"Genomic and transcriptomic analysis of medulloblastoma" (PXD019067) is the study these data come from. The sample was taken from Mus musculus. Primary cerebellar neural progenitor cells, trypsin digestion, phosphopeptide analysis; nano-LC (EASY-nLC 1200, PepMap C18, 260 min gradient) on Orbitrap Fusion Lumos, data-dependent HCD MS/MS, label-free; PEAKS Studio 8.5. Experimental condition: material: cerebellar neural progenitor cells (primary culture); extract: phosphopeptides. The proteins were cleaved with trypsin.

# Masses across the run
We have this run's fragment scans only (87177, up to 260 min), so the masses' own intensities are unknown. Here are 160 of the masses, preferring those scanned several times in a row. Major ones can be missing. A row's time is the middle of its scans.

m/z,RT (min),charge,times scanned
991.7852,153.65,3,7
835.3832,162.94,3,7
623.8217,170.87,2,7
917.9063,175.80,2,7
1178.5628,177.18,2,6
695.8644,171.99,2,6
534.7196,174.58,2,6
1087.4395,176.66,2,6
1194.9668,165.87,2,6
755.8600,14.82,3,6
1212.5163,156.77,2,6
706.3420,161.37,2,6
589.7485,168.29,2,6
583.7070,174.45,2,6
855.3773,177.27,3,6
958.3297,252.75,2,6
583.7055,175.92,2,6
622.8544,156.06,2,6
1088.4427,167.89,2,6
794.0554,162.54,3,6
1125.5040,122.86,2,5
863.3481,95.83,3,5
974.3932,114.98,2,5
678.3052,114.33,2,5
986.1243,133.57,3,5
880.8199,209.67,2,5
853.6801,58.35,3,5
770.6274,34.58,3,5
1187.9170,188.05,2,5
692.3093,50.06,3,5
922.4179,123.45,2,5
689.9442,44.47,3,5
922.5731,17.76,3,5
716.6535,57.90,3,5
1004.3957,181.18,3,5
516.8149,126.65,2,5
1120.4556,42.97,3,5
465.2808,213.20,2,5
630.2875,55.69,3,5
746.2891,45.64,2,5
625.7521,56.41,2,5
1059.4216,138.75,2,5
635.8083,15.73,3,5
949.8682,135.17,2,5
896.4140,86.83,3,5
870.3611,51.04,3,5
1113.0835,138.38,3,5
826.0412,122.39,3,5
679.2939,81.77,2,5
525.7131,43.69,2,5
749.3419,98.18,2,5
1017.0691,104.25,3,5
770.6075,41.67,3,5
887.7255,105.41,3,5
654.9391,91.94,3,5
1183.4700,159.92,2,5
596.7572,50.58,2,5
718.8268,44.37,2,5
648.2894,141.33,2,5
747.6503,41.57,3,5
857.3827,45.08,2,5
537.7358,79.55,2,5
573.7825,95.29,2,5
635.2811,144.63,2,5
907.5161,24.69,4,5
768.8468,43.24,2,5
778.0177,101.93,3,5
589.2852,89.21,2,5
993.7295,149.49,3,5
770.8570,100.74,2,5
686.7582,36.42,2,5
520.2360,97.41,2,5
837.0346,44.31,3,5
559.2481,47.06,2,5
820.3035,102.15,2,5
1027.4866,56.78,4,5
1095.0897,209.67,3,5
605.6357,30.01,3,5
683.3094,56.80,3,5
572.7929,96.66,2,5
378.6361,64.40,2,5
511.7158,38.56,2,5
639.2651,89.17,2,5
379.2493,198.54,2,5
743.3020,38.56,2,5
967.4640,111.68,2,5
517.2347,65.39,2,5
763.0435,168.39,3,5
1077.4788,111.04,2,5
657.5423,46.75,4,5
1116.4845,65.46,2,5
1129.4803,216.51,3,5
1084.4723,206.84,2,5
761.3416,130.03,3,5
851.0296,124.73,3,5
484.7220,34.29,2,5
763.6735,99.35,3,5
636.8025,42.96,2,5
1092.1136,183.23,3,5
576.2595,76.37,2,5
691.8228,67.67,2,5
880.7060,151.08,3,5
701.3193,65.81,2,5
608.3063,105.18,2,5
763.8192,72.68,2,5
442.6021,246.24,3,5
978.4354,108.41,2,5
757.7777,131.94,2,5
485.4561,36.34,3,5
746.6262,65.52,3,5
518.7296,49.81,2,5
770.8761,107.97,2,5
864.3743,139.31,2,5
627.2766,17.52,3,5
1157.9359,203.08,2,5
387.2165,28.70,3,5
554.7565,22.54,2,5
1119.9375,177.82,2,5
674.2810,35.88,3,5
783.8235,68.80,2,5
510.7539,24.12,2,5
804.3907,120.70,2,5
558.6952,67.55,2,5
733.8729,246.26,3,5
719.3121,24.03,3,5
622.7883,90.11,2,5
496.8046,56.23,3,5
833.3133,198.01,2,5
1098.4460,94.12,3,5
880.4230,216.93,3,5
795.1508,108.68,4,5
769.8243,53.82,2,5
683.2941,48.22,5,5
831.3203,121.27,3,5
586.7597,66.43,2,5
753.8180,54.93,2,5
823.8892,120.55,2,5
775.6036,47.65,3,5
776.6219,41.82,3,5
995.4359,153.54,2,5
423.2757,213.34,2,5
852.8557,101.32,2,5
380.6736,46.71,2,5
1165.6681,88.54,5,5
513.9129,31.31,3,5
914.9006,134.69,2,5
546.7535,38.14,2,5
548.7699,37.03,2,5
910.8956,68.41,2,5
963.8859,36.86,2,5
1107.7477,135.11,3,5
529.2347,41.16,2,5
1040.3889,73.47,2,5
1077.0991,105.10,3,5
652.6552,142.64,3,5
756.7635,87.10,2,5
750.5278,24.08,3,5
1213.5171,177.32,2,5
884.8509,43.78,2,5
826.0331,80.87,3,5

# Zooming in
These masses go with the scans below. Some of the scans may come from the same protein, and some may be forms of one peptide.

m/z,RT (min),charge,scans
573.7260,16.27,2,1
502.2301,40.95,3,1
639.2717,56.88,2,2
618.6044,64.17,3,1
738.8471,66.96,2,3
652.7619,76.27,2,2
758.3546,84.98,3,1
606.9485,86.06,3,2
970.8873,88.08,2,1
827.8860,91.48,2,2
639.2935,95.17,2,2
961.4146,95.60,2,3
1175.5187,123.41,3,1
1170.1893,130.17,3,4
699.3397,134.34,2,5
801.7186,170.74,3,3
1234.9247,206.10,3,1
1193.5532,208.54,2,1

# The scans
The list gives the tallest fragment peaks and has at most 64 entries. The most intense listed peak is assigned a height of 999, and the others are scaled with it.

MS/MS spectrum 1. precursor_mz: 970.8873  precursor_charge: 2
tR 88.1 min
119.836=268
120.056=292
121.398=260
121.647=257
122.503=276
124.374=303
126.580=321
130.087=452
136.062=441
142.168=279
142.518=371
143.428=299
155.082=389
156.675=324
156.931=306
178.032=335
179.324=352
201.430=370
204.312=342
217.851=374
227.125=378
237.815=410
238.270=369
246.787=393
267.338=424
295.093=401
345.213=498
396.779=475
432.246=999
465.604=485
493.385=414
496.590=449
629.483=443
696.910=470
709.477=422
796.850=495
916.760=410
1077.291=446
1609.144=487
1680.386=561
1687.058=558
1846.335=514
Fragment annotation:
* 345.21 = y3 +PTK
* 432.25 = y4 +S
* 130.09 = y1-NH3
* 796.85 = y15-H3PO4++
Top hit: YSPGYC[+57.0215]SSDS[+79.9663]PLDSPTK (toss-up) / YSPGYC[+57.0215]SS[+79.9663]DSPLDSPTK (long shot) / YSPGYC[+57.0215]S[+79.9663]SDSPLDSPTK (long shot)

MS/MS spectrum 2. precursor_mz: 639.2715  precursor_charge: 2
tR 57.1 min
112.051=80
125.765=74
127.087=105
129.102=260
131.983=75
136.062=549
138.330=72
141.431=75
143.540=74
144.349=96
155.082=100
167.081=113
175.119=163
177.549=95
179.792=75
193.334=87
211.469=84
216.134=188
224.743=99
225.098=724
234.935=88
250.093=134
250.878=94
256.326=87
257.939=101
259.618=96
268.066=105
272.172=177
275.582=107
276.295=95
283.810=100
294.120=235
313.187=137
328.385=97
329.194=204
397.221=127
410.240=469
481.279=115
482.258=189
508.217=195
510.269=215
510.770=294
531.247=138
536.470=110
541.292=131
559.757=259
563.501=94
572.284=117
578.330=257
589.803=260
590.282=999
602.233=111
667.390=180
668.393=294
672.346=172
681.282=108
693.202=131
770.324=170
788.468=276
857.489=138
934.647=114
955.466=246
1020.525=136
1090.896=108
Fragment annotation:
* 508.22 = y4
* 225.10 = b2 +SH
* 602.23 = b5 +S[+79.9663]PL
* 770.32 = b7 +PA
* 129.10 = y1-H2O
* 216.13 = y2-H3PO4
* 313.19 = y3-H3PO4
* 410.24 = y4-H3PO4
* 481.28 = y5-H3PO4
* 578.33 = y6-H3PO4
* 788.47 = y8-H3PO4
* 955.47 = y9-H3PO4
* 294.12 = b3-H3PO4
* 681.28 = b6-H2O
* 672.35 = b7-H3PO4
* 590.28 = precursor-H3PO4++
Top hit: SHS[+79.9663]PLPAPPS[+79.9663]K (near certain)

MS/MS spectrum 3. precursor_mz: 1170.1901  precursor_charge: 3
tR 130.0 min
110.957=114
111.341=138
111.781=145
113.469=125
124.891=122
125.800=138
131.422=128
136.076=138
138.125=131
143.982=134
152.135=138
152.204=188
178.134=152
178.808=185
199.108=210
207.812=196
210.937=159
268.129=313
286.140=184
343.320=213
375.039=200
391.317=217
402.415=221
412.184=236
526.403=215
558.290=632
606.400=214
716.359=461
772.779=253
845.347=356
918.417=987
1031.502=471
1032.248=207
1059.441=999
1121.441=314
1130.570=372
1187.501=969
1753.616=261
Fragment annotation:
* 558.29 = y5
* 716.36 = y7 +GT
* 918.42 = y9 +SD
* 1031.50 = y10 +I
* 1130.57 = y11 +V
* 845.35 = b7
* 1059.44 = b9 +VD
* 1187.50 = b10 +Q
* 199.11 = internal-TP
* 412.18 = internal-PQGE
Top hit: REESPMDVDQPS[+79.9663]PSAQDTQSIVISDGTPQGEK (toss-up) / REESPMDVDQPSPS[+79.9663]AQDTQSIVISDGTPQGEK (long shot) / REESPMDVDQPSPSAQDTQS[+79.9663]IVISDGTPQGEK (long shot) / REESPMDVDQPSPSAQDT[+79.9663]QSIVISDGTPQGEK (long shot)

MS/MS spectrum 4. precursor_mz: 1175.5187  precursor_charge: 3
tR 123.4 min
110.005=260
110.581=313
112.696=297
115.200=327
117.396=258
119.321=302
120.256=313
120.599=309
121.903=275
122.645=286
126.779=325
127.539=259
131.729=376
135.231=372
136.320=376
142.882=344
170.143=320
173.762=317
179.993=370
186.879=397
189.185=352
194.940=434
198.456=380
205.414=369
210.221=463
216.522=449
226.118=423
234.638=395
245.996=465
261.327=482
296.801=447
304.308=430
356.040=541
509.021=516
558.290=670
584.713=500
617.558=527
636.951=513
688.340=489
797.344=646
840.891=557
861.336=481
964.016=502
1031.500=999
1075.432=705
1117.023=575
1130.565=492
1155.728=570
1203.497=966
Fragment annotation:
* 558.29 = y5
* 1031.50 = y10
* 1130.57 = y11 +V
* 861.34 = b7
* 1075.43 = b9 +VD
* 1203.50 = b10 +Q
* 797.34 = b7-CH4SO
Top hit: REESPM[+15.9949]DVDQPS[+79.9663]PSAQDTQSIVISDGTPQGEK (toss-up) / REESPM[+15.9949]DVDQPSPS[+79.9663]AQDTQSIVISDGTPQGEK (long shot) / REESPM[+15.9949]DVDQPSPSAQDTQS[+79.9663]IVISDGTPQGEK (long shot)

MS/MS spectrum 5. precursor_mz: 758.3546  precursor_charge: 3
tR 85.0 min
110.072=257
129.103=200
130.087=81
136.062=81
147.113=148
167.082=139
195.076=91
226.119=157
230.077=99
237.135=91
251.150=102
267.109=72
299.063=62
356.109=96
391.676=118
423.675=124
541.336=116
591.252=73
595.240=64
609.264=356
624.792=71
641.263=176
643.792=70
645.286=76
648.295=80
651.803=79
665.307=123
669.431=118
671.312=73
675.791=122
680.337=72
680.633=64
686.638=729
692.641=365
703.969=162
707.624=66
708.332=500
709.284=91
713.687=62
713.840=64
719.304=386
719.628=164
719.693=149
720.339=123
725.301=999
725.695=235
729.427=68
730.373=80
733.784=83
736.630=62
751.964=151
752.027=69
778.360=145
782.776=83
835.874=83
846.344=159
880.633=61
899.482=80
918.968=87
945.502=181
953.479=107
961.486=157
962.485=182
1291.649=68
Fragment annotation:
* 729.43 = y6
* 945.50 = y8 +TD
* 1291.65 = y12
* 730.37 = y14++ +PA
* 961.49 = y18++
* 725.70 = precursor-H3PO4+++
* 110.07 = imm H
Top hit: SS[+79.9663]PPVEHPAGTSTTDNDVIIR (toss-up) / S[+79.9663]SPPVEHPAGTSTTDNDVIIR (toss-up)

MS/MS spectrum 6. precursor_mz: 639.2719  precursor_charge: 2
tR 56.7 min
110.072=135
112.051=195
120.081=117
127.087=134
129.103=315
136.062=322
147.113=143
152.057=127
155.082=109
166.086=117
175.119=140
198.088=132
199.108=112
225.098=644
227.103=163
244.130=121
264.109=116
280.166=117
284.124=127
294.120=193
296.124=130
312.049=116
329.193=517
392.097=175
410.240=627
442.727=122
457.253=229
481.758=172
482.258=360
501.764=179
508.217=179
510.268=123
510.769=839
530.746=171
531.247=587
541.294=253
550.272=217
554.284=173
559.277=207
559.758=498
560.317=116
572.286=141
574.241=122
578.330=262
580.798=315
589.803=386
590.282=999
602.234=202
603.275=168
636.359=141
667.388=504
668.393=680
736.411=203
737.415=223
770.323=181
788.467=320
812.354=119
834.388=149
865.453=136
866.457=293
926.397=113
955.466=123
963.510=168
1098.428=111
Same precursor as scan 2 and at about the same time. Shared peaks include scan 2's b2, b5, b7 and y4.
Fragment annotation:
* 147.11 = y1 +K
* 508.22 = y4 +PPS[+79.9663]
* 225.10 = b2 +SH
* 392.10 = b3 +S[+79.9663]
* 602.23 = b5 +PL
* 770.32 = b7 +PA
* 129.10 = y1-H2O
* 410.24 = y4-H3PO4
* 578.33 = y6-H3PO4
* 788.47 = y8-H3PO4
* 955.47 = y9-H3PO4
* 294.12 = b3-H3PO4
* 866.46 = b9-H3PO4
* 574.24 = a5
* 590.28 = precursor-H3PO4++
* 110.07 = imm H
Top hit: SHS[+79.9663]PLPAPPS[+79.9663]K (near certain)

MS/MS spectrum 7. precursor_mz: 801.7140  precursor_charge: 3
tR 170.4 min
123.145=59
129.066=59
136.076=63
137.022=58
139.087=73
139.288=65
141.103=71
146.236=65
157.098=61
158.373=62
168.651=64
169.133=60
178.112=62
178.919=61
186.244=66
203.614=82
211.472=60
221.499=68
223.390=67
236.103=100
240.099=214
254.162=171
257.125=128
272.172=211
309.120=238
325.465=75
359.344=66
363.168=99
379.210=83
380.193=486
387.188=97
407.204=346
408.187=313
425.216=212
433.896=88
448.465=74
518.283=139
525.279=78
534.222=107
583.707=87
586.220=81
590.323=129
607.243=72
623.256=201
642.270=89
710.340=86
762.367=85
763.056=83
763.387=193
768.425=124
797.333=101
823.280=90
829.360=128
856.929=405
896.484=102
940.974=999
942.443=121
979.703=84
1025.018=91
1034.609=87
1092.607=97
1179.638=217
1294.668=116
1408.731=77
Fragment annotation:
* 518.28 = y4
* 768.43 = y6 +HL
* 896.48 = y7 +Q
* 1092.61 = y9 +PV
* 1179.64 = y10 +S
* 590.32 = y10++
* 1294.67 = y11 +D
* 856.93 = y15++
* 940.97 = y17++ +PA
* 257.13 = b2 +QQ
* 387.19 = y3-H2O
* 1025.02 = y19-H3PO4++
* 240.10 = b2-NH3
* 425.22 = b4-H3PO4
* 379.21 = internal-QHL
* 534.22 = internal-PSSFD
Top hit: QQS[+79.9663]VPAPSSFDSPVQHLLEEK (very likely)

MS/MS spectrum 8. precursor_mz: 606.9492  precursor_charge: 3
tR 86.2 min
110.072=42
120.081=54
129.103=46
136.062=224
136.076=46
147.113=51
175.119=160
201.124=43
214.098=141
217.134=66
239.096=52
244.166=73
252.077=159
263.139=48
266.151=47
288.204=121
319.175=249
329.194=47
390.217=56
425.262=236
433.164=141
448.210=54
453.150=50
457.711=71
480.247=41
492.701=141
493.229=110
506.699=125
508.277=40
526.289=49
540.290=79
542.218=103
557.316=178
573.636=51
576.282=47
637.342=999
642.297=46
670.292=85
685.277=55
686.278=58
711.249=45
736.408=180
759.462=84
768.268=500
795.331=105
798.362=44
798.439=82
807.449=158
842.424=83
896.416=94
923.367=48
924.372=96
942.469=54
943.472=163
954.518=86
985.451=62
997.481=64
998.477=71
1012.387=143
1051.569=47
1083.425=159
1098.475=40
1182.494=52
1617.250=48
Fragment annotation:
* 175.12 = y1 +R
* 288.20 = y2 +L
* 425.26 = y3 +H
* 540.29 = y4 +D
* 637.34 = y5 +P
* 319.18 = y5++
* 736.41 = y6 +V
* 807.45 = y7 +A
* 954.52 = y8 +F
* 1051.57 = y9 +P
* 526.29 = y9++
* 711.25 = b6
* 768.27 = b7 +G
* 433.16 = b8++ +P
* 1012.39 = b9 +F
* 506.70 = b9++
* 1083.43 = b10 +A
* 542.22 = b10++
* 1182.49 = b11 +V
* 670.29 = b7-H3PO4
* 457.71 = b9-H3PO4++
* 985.45 = b10-H3PO4
* 493.23 = b10-H3PO4++
* 110.07 = imm H
* 120.08 = imm F
Top hit: RNS[+79.9663]DSAGPFAVPDHLR (toss-up) / RNSDS[+79.9663]AGPFAVPDHLR (long shot)

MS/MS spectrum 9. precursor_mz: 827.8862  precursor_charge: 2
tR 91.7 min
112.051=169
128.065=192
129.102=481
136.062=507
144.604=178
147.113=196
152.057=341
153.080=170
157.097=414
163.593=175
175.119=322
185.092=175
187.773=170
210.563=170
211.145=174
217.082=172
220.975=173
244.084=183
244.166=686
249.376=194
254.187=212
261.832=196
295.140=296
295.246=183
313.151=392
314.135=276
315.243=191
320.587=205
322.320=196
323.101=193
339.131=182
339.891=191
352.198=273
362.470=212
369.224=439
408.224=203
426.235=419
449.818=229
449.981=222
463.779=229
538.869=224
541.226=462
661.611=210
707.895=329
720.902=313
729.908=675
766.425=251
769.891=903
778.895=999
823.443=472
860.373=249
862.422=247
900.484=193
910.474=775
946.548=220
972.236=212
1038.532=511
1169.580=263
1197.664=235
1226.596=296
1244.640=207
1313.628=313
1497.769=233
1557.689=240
Fragment annotation:
* 147.11 = y1 +K
* 244.17 = y2 +P
* 862.42 = y7
* 185.09 = b2 +SP
* 313.15 = b3 +Q
* 426.24 = b4 +L
* 129.10 = y1-H2O
* 1244.64 = y11-H3PO4
* 295.14 = b3-H2O
* 408.22 = b4-H2O
* 1226.60 = b11-H2O
* 1313.63 = b12-H3PO4
* 157.10 = a2
* 778.90 = precursor-H3PO4++
Top hit: SPQLSLS[+79.9663]PRPTS[+79.9663]PK (toss-up) / SPQLS[+79.9663]LSPRPTS[+79.9663]PK (long shot) / SPQLSLS[+79.9663]PRPT[+79.9663]SPK (long shot) / SPQLS[+79.9663]LSPRPT[+79.9663]SPK (long shot)

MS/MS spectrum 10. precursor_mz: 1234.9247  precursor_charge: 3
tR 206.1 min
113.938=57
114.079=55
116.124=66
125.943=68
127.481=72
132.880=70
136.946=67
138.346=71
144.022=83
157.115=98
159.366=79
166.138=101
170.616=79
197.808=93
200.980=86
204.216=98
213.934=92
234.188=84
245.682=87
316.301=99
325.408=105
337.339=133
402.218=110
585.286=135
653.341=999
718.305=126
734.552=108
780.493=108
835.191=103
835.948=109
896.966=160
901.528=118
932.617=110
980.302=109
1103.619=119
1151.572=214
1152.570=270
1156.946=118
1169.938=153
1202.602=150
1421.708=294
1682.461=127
Fragment annotation:
* 653.34 = y5
* 1152.57 = y10
* 1421.71 = y13 +PAT
* 1151.57 = b10
* 896.97 = b17-H3PO4++
Top hit: ESQLAHIKDEPPPLS[+79.9663]PAPLT[+79.9663]PATPSSLDPFFSR (toss-up)

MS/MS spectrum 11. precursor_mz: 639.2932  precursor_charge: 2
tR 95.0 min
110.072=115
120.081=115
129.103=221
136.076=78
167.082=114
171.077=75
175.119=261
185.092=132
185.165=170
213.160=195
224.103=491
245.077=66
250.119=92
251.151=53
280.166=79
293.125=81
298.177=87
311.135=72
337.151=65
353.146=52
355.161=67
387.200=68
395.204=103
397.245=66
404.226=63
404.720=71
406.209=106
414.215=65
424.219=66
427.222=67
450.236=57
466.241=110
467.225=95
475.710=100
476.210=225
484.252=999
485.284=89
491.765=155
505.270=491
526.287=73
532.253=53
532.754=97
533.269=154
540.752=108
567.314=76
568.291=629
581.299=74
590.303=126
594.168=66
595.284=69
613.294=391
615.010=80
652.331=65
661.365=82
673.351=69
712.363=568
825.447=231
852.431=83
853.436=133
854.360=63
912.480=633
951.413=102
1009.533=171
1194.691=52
Fragment annotation:
* 175.12 = y1 +R
* 387.20 = y3 +PD
* 484.25 = y4 +P
* 613.29 = y5 +E
* 712.36 = y6 +V
* 825.45 = y7 +L
* 912.48 = y8 +S
* 1009.53 = y9 +P
* 505.27 = y9++
* 466.24 = y4-H2O
* 467.23 = y4-NH3
* 595.28 = y5-H2O
* 404.23 = y7-H2O++
* 171.08 = b2-H3PO4
* 355.16 = b4-H3PO4
* 567.31 = b6-H3PO4
* 590.30 = precursor-H3PO4++
* 167.08 = internal-PS-H2O
* 185.09 = internal-PS
* 185.17 = internal-LV-CO
* 213.16 = internal-LV
* 280.17 = internal-PSL-H2O
* 298.18 = internal-PSL
* 397.25 = internal-PSLV
* 526.29 = internal-PSLVE
Top hit: ST[+79.9663]PSLVEPPDR (toss-up) / S[+79.9663]TPSLVEPPDR (toss-up)

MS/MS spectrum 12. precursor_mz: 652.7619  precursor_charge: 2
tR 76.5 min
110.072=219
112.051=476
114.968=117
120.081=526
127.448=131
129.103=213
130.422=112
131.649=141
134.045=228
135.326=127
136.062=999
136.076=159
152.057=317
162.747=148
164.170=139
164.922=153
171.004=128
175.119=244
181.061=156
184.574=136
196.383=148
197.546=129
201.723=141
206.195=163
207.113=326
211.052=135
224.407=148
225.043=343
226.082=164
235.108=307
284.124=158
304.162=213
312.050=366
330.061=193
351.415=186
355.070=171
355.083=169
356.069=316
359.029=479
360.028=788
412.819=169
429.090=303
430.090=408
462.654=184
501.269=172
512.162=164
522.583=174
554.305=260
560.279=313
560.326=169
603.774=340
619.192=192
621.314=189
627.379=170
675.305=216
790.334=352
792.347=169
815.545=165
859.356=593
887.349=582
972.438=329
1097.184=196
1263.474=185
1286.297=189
Fragment annotation:
* 175.12 = y1 +R
* 304.16 = y2 +E
* 560.28 = y4 +QQ
* 675.31 = y5 +D
* 790.33 = y6 +D
* 235.11 = b2 +FS
* 859.36 = y7-H3PO4
* 972.44 = y8-H3PO4
* 207.11 = a2
* 603.77 = precursor-H3PO4++
* 120.08 = imm F
Top hit: FSLS[+79.9663]DDQQER (near certain)

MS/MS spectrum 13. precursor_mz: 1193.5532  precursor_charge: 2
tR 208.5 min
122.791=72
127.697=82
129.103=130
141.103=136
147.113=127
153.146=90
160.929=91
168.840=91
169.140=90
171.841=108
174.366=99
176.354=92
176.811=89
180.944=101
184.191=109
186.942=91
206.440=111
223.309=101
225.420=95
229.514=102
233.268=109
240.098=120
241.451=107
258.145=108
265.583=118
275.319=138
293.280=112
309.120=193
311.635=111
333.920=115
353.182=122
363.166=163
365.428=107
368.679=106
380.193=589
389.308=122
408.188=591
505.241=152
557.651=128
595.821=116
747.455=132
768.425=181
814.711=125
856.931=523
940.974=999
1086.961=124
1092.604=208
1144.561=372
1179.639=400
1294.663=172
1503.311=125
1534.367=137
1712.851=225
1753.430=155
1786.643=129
Compared with scan 7, the neutral mass is about 17.03 Da lighter. Recurring here: scan 7's y6, y9, y10, y11, y15++ and y17++. Moved by the same mass: scan 7's b2 to 240.10.
Fragment annotation:
* 147.11 = y1 +K
* 768.43 = y6
* 1092.60 = y9 +PVQ
* 1179.64 = y10 +S
* 1294.66 = y11 +D
* 1712.85 = y15
* 856.93 = y15++
* 940.97 = y17++ +PA
* 240.10 = b2 +[-17.0265]-QQ
* 129.10 = y1-H2O
* 258.15 = y2-H2O
* 309.12 = b3-H3PO4
* 408.19 = b4-H3PO4
* 505.24 = b5-H3PO4
* 1144.56 = precursor-H3PO4++
* 353.18 = internal-PAPS
Top hit: [-17.0265]-QQS[+79.9663]VPAPSSFDSPVQHLLEEK (near certain)

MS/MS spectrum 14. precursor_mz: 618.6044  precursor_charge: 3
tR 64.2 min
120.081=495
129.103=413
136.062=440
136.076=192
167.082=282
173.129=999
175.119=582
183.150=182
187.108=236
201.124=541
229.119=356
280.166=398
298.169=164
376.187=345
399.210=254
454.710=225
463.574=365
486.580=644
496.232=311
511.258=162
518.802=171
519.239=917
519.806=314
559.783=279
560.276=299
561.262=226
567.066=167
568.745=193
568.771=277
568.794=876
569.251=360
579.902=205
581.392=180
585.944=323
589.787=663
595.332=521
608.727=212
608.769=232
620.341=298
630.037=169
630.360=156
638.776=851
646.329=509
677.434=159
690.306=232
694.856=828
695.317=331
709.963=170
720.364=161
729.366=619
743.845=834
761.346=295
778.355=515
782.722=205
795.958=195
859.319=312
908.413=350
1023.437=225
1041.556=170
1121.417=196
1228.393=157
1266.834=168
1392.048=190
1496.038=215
Fragment annotation:
* 175.12 = y1 +R
* 399.21 = y3 +SH
* 595.33 = y5 +PV
* 298.17 = y5++
* 638.78 = y11++
* 695.32 = y12++ +L
* 743.85 = y13++ +P
* 496.23 = y13+++
* 201.12 = b2 +SL
* 589.79 = y11-H3PO4++
* 646.33 = y12-H3PO4++
* 694.86 = y13-H3PO4++
* 778.36 = y14-H3PO4++
* 173.13 = a2
* 585.94 = precursor-H3PO4+++
Top hit: SLS[+79.9663]PLGGRDES[+79.9663]PVSHR (near certain)

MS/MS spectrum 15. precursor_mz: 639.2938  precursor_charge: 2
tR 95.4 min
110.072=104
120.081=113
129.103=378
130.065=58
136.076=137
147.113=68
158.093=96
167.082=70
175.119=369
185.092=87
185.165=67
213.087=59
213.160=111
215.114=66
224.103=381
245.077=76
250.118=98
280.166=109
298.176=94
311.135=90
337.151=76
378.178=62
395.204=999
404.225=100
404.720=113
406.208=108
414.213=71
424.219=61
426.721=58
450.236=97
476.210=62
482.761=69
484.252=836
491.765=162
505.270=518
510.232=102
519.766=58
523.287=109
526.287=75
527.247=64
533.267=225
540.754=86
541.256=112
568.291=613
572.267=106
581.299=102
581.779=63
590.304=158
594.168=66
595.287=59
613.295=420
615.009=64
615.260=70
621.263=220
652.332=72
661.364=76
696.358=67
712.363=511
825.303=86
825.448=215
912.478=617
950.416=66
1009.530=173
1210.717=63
Fragment annotation:
* 175.12 = y1 +R
* 484.25 = y4 +PPD
* 613.30 = y5 +E
* 712.36 = y6 +V
* 825.45 = y7 +L
* 912.48 = y8 +S
* 1009.53 = y9 +P
* 505.27 = y9++
* 158.09 = y1-NH3
* 595.29 = y5-H2O
* 404.23 = y7-H2O++
* 696.36 = b7-H3PO4
* 590.30 = precursor-H3PO4++
* 280.17 = internal-PSL-H2O
* 298.18 = internal-PSL
* 526.29 = internal-PSLVE
Top hit: ST[+79.9663]PSLVEPPDR (toss-up) / S[+79.9663]TPSLVEPPDR (long shot)

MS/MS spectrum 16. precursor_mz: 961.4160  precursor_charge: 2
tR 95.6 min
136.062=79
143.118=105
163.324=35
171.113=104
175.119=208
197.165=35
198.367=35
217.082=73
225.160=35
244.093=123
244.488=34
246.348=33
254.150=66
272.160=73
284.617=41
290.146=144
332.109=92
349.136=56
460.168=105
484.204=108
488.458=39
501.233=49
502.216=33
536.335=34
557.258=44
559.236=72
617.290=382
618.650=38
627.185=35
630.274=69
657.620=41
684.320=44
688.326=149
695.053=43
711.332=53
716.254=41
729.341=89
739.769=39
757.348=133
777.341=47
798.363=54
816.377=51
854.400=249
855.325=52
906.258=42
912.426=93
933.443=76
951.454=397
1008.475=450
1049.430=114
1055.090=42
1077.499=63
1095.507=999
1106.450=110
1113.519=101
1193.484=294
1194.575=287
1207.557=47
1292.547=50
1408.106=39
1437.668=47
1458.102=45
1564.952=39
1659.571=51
Fragment annotation:
* 175.12 = y1 +R
* 290.15 = y2 +D
* 617.29 = y5 +PTE
* 688.33 = y6 +A
* 855.33 = y7 +S[+79.9663]
* 1049.43 = y9 +PP
* 1106.45 = y10 +G
* 1193.48 = y11 +S
* 1292.55 = y12 +V
* 171.11 = b2 +GL
* 272.16 = b3 +T
* 502.22 = b5 +DD
* 630.27 = b6 +Q
* 729.34 = b7 +V
* 816.38 = b8 +S
* 757.35 = y7-H3PO4
* 854.40 = y8-H3PO4
* 951.45 = y9-H3PO4
* 1008.48 = y10-H3PO4
* 1095.51 = y11-H3PO4
* 1194.58 = y12-H3PO4
* 1437.67 = y14-H3PO4
* 254.15 = b3-H2O
* 484.20 = b5-H2O
* 711.33 = b7-H2O
* 798.36 = b8-H2O
* 1207.56 = b13-H3PO4
* 143.12 = a2
* 912.43 = precursor-H3PO4++
* 217.08 = internal-TD
* 244.09 = internal-DQ
* 332.11 = internal-TDD
* 460.17 = internal-TDDQ
Top hit: GLTDDQVSGPPS[+79.9663]APTEDR (near certain)

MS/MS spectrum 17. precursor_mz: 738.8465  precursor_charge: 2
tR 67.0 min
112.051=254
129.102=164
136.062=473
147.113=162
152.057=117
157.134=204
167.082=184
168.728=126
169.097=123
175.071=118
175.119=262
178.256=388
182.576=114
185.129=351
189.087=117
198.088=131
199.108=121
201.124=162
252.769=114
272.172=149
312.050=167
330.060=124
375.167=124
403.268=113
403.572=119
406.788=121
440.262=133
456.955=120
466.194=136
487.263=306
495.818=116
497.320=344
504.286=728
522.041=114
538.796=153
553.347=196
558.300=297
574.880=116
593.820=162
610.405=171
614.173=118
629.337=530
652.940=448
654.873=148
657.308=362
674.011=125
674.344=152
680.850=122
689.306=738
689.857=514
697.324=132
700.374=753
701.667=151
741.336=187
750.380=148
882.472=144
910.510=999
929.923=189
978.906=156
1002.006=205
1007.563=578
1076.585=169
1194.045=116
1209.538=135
Fragment annotation:
* 175.12 = y1 +R
* 487.26 = y5
* 558.30 = y6 +A
* 629.34 = y7 +A
* 700.37 = y8 +A
* 910.51 = y10 +PL
* 1007.56 = y11 +P
* 504.29 = y11++
* 175.07 = b2 +SS
* 1076.59 = y12-H3PO4
* 538.80 = y12-H3PO4++
* 750.38 = b8-H3PO4
* 689.86 = precursor-H3PO4++
Top hit: SSQS[+79.9663]PPLAAAGPSAR (near certain)

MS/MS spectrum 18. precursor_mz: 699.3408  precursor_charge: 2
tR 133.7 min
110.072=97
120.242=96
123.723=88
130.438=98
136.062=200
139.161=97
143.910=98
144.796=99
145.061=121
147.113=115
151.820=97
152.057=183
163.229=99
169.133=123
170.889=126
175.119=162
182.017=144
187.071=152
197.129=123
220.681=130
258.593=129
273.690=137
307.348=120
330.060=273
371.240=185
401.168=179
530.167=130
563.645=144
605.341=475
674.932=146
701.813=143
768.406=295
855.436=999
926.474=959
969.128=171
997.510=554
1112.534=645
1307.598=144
Fragment annotation: no ion series assigned
Top hit: unidentified

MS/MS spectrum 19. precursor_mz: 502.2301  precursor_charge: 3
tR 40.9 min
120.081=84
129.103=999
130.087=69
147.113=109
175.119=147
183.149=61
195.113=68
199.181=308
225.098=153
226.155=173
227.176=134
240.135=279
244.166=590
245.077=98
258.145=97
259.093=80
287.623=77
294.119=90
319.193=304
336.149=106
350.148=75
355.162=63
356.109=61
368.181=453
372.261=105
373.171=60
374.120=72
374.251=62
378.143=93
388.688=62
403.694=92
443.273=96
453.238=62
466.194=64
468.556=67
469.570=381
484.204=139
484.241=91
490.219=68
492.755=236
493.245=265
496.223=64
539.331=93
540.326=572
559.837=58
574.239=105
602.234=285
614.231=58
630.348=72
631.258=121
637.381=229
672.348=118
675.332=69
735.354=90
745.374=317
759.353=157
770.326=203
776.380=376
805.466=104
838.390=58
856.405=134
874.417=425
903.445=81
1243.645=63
Relative to scan 6, the neutral mass is about 227.14 Da heavier. Shared peaks include scan 6's b2, b5 and b7. Shifted by that mass: that scan's y1 to 374.25 (y3 here), y4 to 735.35 (y6 here).
Fragment annotation:
* 175.12 = y1 +R
* 374.25 = y3 +KA
* 735.35 = y6 +PPS[+79.9663]
* 368.18 = y6++
* 903.45 = y8 +PA
* 225.10 = b2 +SH
* 245.08 = b4++ +S[+79.9663]P
* 602.23 = b5 +L
* 350.15 = b6++ +P
* 770.33 = b7 +A
* 443.27 = y4-H3PO4
* 540.33 = y5-H3PO4
* 637.38 = y6-H3PO4
* 319.19 = y6-H3PO4++
* 805.47 = y8-H3PO4
* 294.12 = b3-H3PO4
* 672.35 = b7-H3PO4
* 574.24 = a5
* 469.57 = precursor-H3PO4+++
* 496.22 = precursor-H2O+++
* 378.14 = internal-S[+79.9663]PL
Top hit: SHS[+79.9663]PLPAPPS[+79.9663]KAR (near certain)

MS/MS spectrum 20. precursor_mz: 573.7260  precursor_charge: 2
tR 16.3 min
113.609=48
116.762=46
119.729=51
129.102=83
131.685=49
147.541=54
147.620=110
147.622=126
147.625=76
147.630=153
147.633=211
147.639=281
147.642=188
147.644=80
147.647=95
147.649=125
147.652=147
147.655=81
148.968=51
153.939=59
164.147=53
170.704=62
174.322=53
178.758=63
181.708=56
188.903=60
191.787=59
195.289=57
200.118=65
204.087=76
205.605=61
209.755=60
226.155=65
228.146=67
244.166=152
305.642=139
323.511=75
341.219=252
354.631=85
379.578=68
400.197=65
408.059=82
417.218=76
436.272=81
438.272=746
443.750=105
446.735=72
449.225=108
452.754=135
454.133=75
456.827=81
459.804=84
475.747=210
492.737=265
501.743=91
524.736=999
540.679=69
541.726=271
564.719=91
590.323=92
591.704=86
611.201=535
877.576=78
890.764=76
Fragment annotation:
* 244.17 = y2 +PK
* 341.22 = y3 +P
* 438.27 = y4 +P
* 228.15 = b2 +AR
* 129.10 = y1-H2O
* 226.16 = y2-H2O
* 611.20 = b5-H3PO4
* 354.63 = b6-H3PO4++
* 524.74 = precursor-H3PO4++
* 541.73 = precursor-CH4SO++
* 564.72 = precursor-H2O++
Top hit: ARS[+79.9663]M[+15.9949]S[+79.9663]PPPK (near certain)

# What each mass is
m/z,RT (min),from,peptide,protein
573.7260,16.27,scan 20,ARS[+79.9663]M[+15.9949]S[+79.9663]PPPK,Srsf6
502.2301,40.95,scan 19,SHS[+79.9663]PLPAPPS[+79.9663]KAR,Srsf6
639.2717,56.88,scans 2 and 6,SHS[+79.9663]PLPAPPS[+79.9663]K,Srsf6
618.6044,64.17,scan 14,SLS[+79.9663]PLGGRDES[+79.9663]PVSHR,Cdk13
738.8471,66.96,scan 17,SSQS[+79.9663]PPLAAAGPSAR,Ttc3
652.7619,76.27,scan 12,FSLS[+79.9663]DDQQER,Ankrd11
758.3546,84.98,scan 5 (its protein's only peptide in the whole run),SS[+79.9663]PPVEHPAGTSTTDNDVIIR (site uncertain),Rai14 (rests on one peptide)
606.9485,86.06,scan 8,RNS[+79.9663]DSAGPFAVPDHLR (site uncertain),Ttc3
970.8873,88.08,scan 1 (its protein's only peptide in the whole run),YSPGYC[+57.0215]SSDS[+79.9663]PLDSPTK (only a guess),"Daglb, if the peptide is right (rests on one peptide)"
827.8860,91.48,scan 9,SPQLSLS[+79.9663]PRPTS[+79.9663]PK (site uncertain),Wiz
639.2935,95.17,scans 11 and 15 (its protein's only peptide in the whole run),ST[+79.9663]PSLVEPPDR (site uncertain),Akap6 (rests on one peptide)
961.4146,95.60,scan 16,GLTDDQVSGPPS[+79.9663]APTEDR,Tfg
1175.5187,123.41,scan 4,REESPM[+15.9949]DVDQPS[+79.9663]PSAQDTQSIVISDGTPQGEK (only a guess),"Huwe1, if the peptide is right"
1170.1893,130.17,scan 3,REESPMDVDQPS[+79.9663]PSAQDTQSIVISDGTPQGEK (site uncertain),Huwe1
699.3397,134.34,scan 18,unknown,-
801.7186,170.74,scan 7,QQS[+79.9663]VPAPSSFDSPVQHLLEEK,Ankrd11
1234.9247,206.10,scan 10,ESQLAHIKDEPPPLS[+79.9663]PAPLT[+79.9663]PATPSSLDPFFSR (uncertain),"Huwe1, if the peptide is right"
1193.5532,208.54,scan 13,[-17.0265]-QQS[+79.9663]VPAPSSFDSPVQHLLEEK,Ankrd11

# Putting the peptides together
- Scans 2, 6, 19 and 20: 3 peptides of Serine/arginine-rich splicing factor 6 (Srsf6, Q3TWW8). These scans cover residues 301-320 of its 339 residues.
- Scans 7, 12 and 13: 2 peptides of Ankyrin repeat domain-containing protein 11 (Ankrd11, E9Q4F7). These scans cover residues 835-844 and 1797-1817 of its 2643 residues.
- Scans 8 and 17: 2 peptides of E3 ubiquitin-protein ligase TTC3 (Ttc3, O88196). These scans cover residues 1058-1073 and 1900-1914 of its 1979 residues.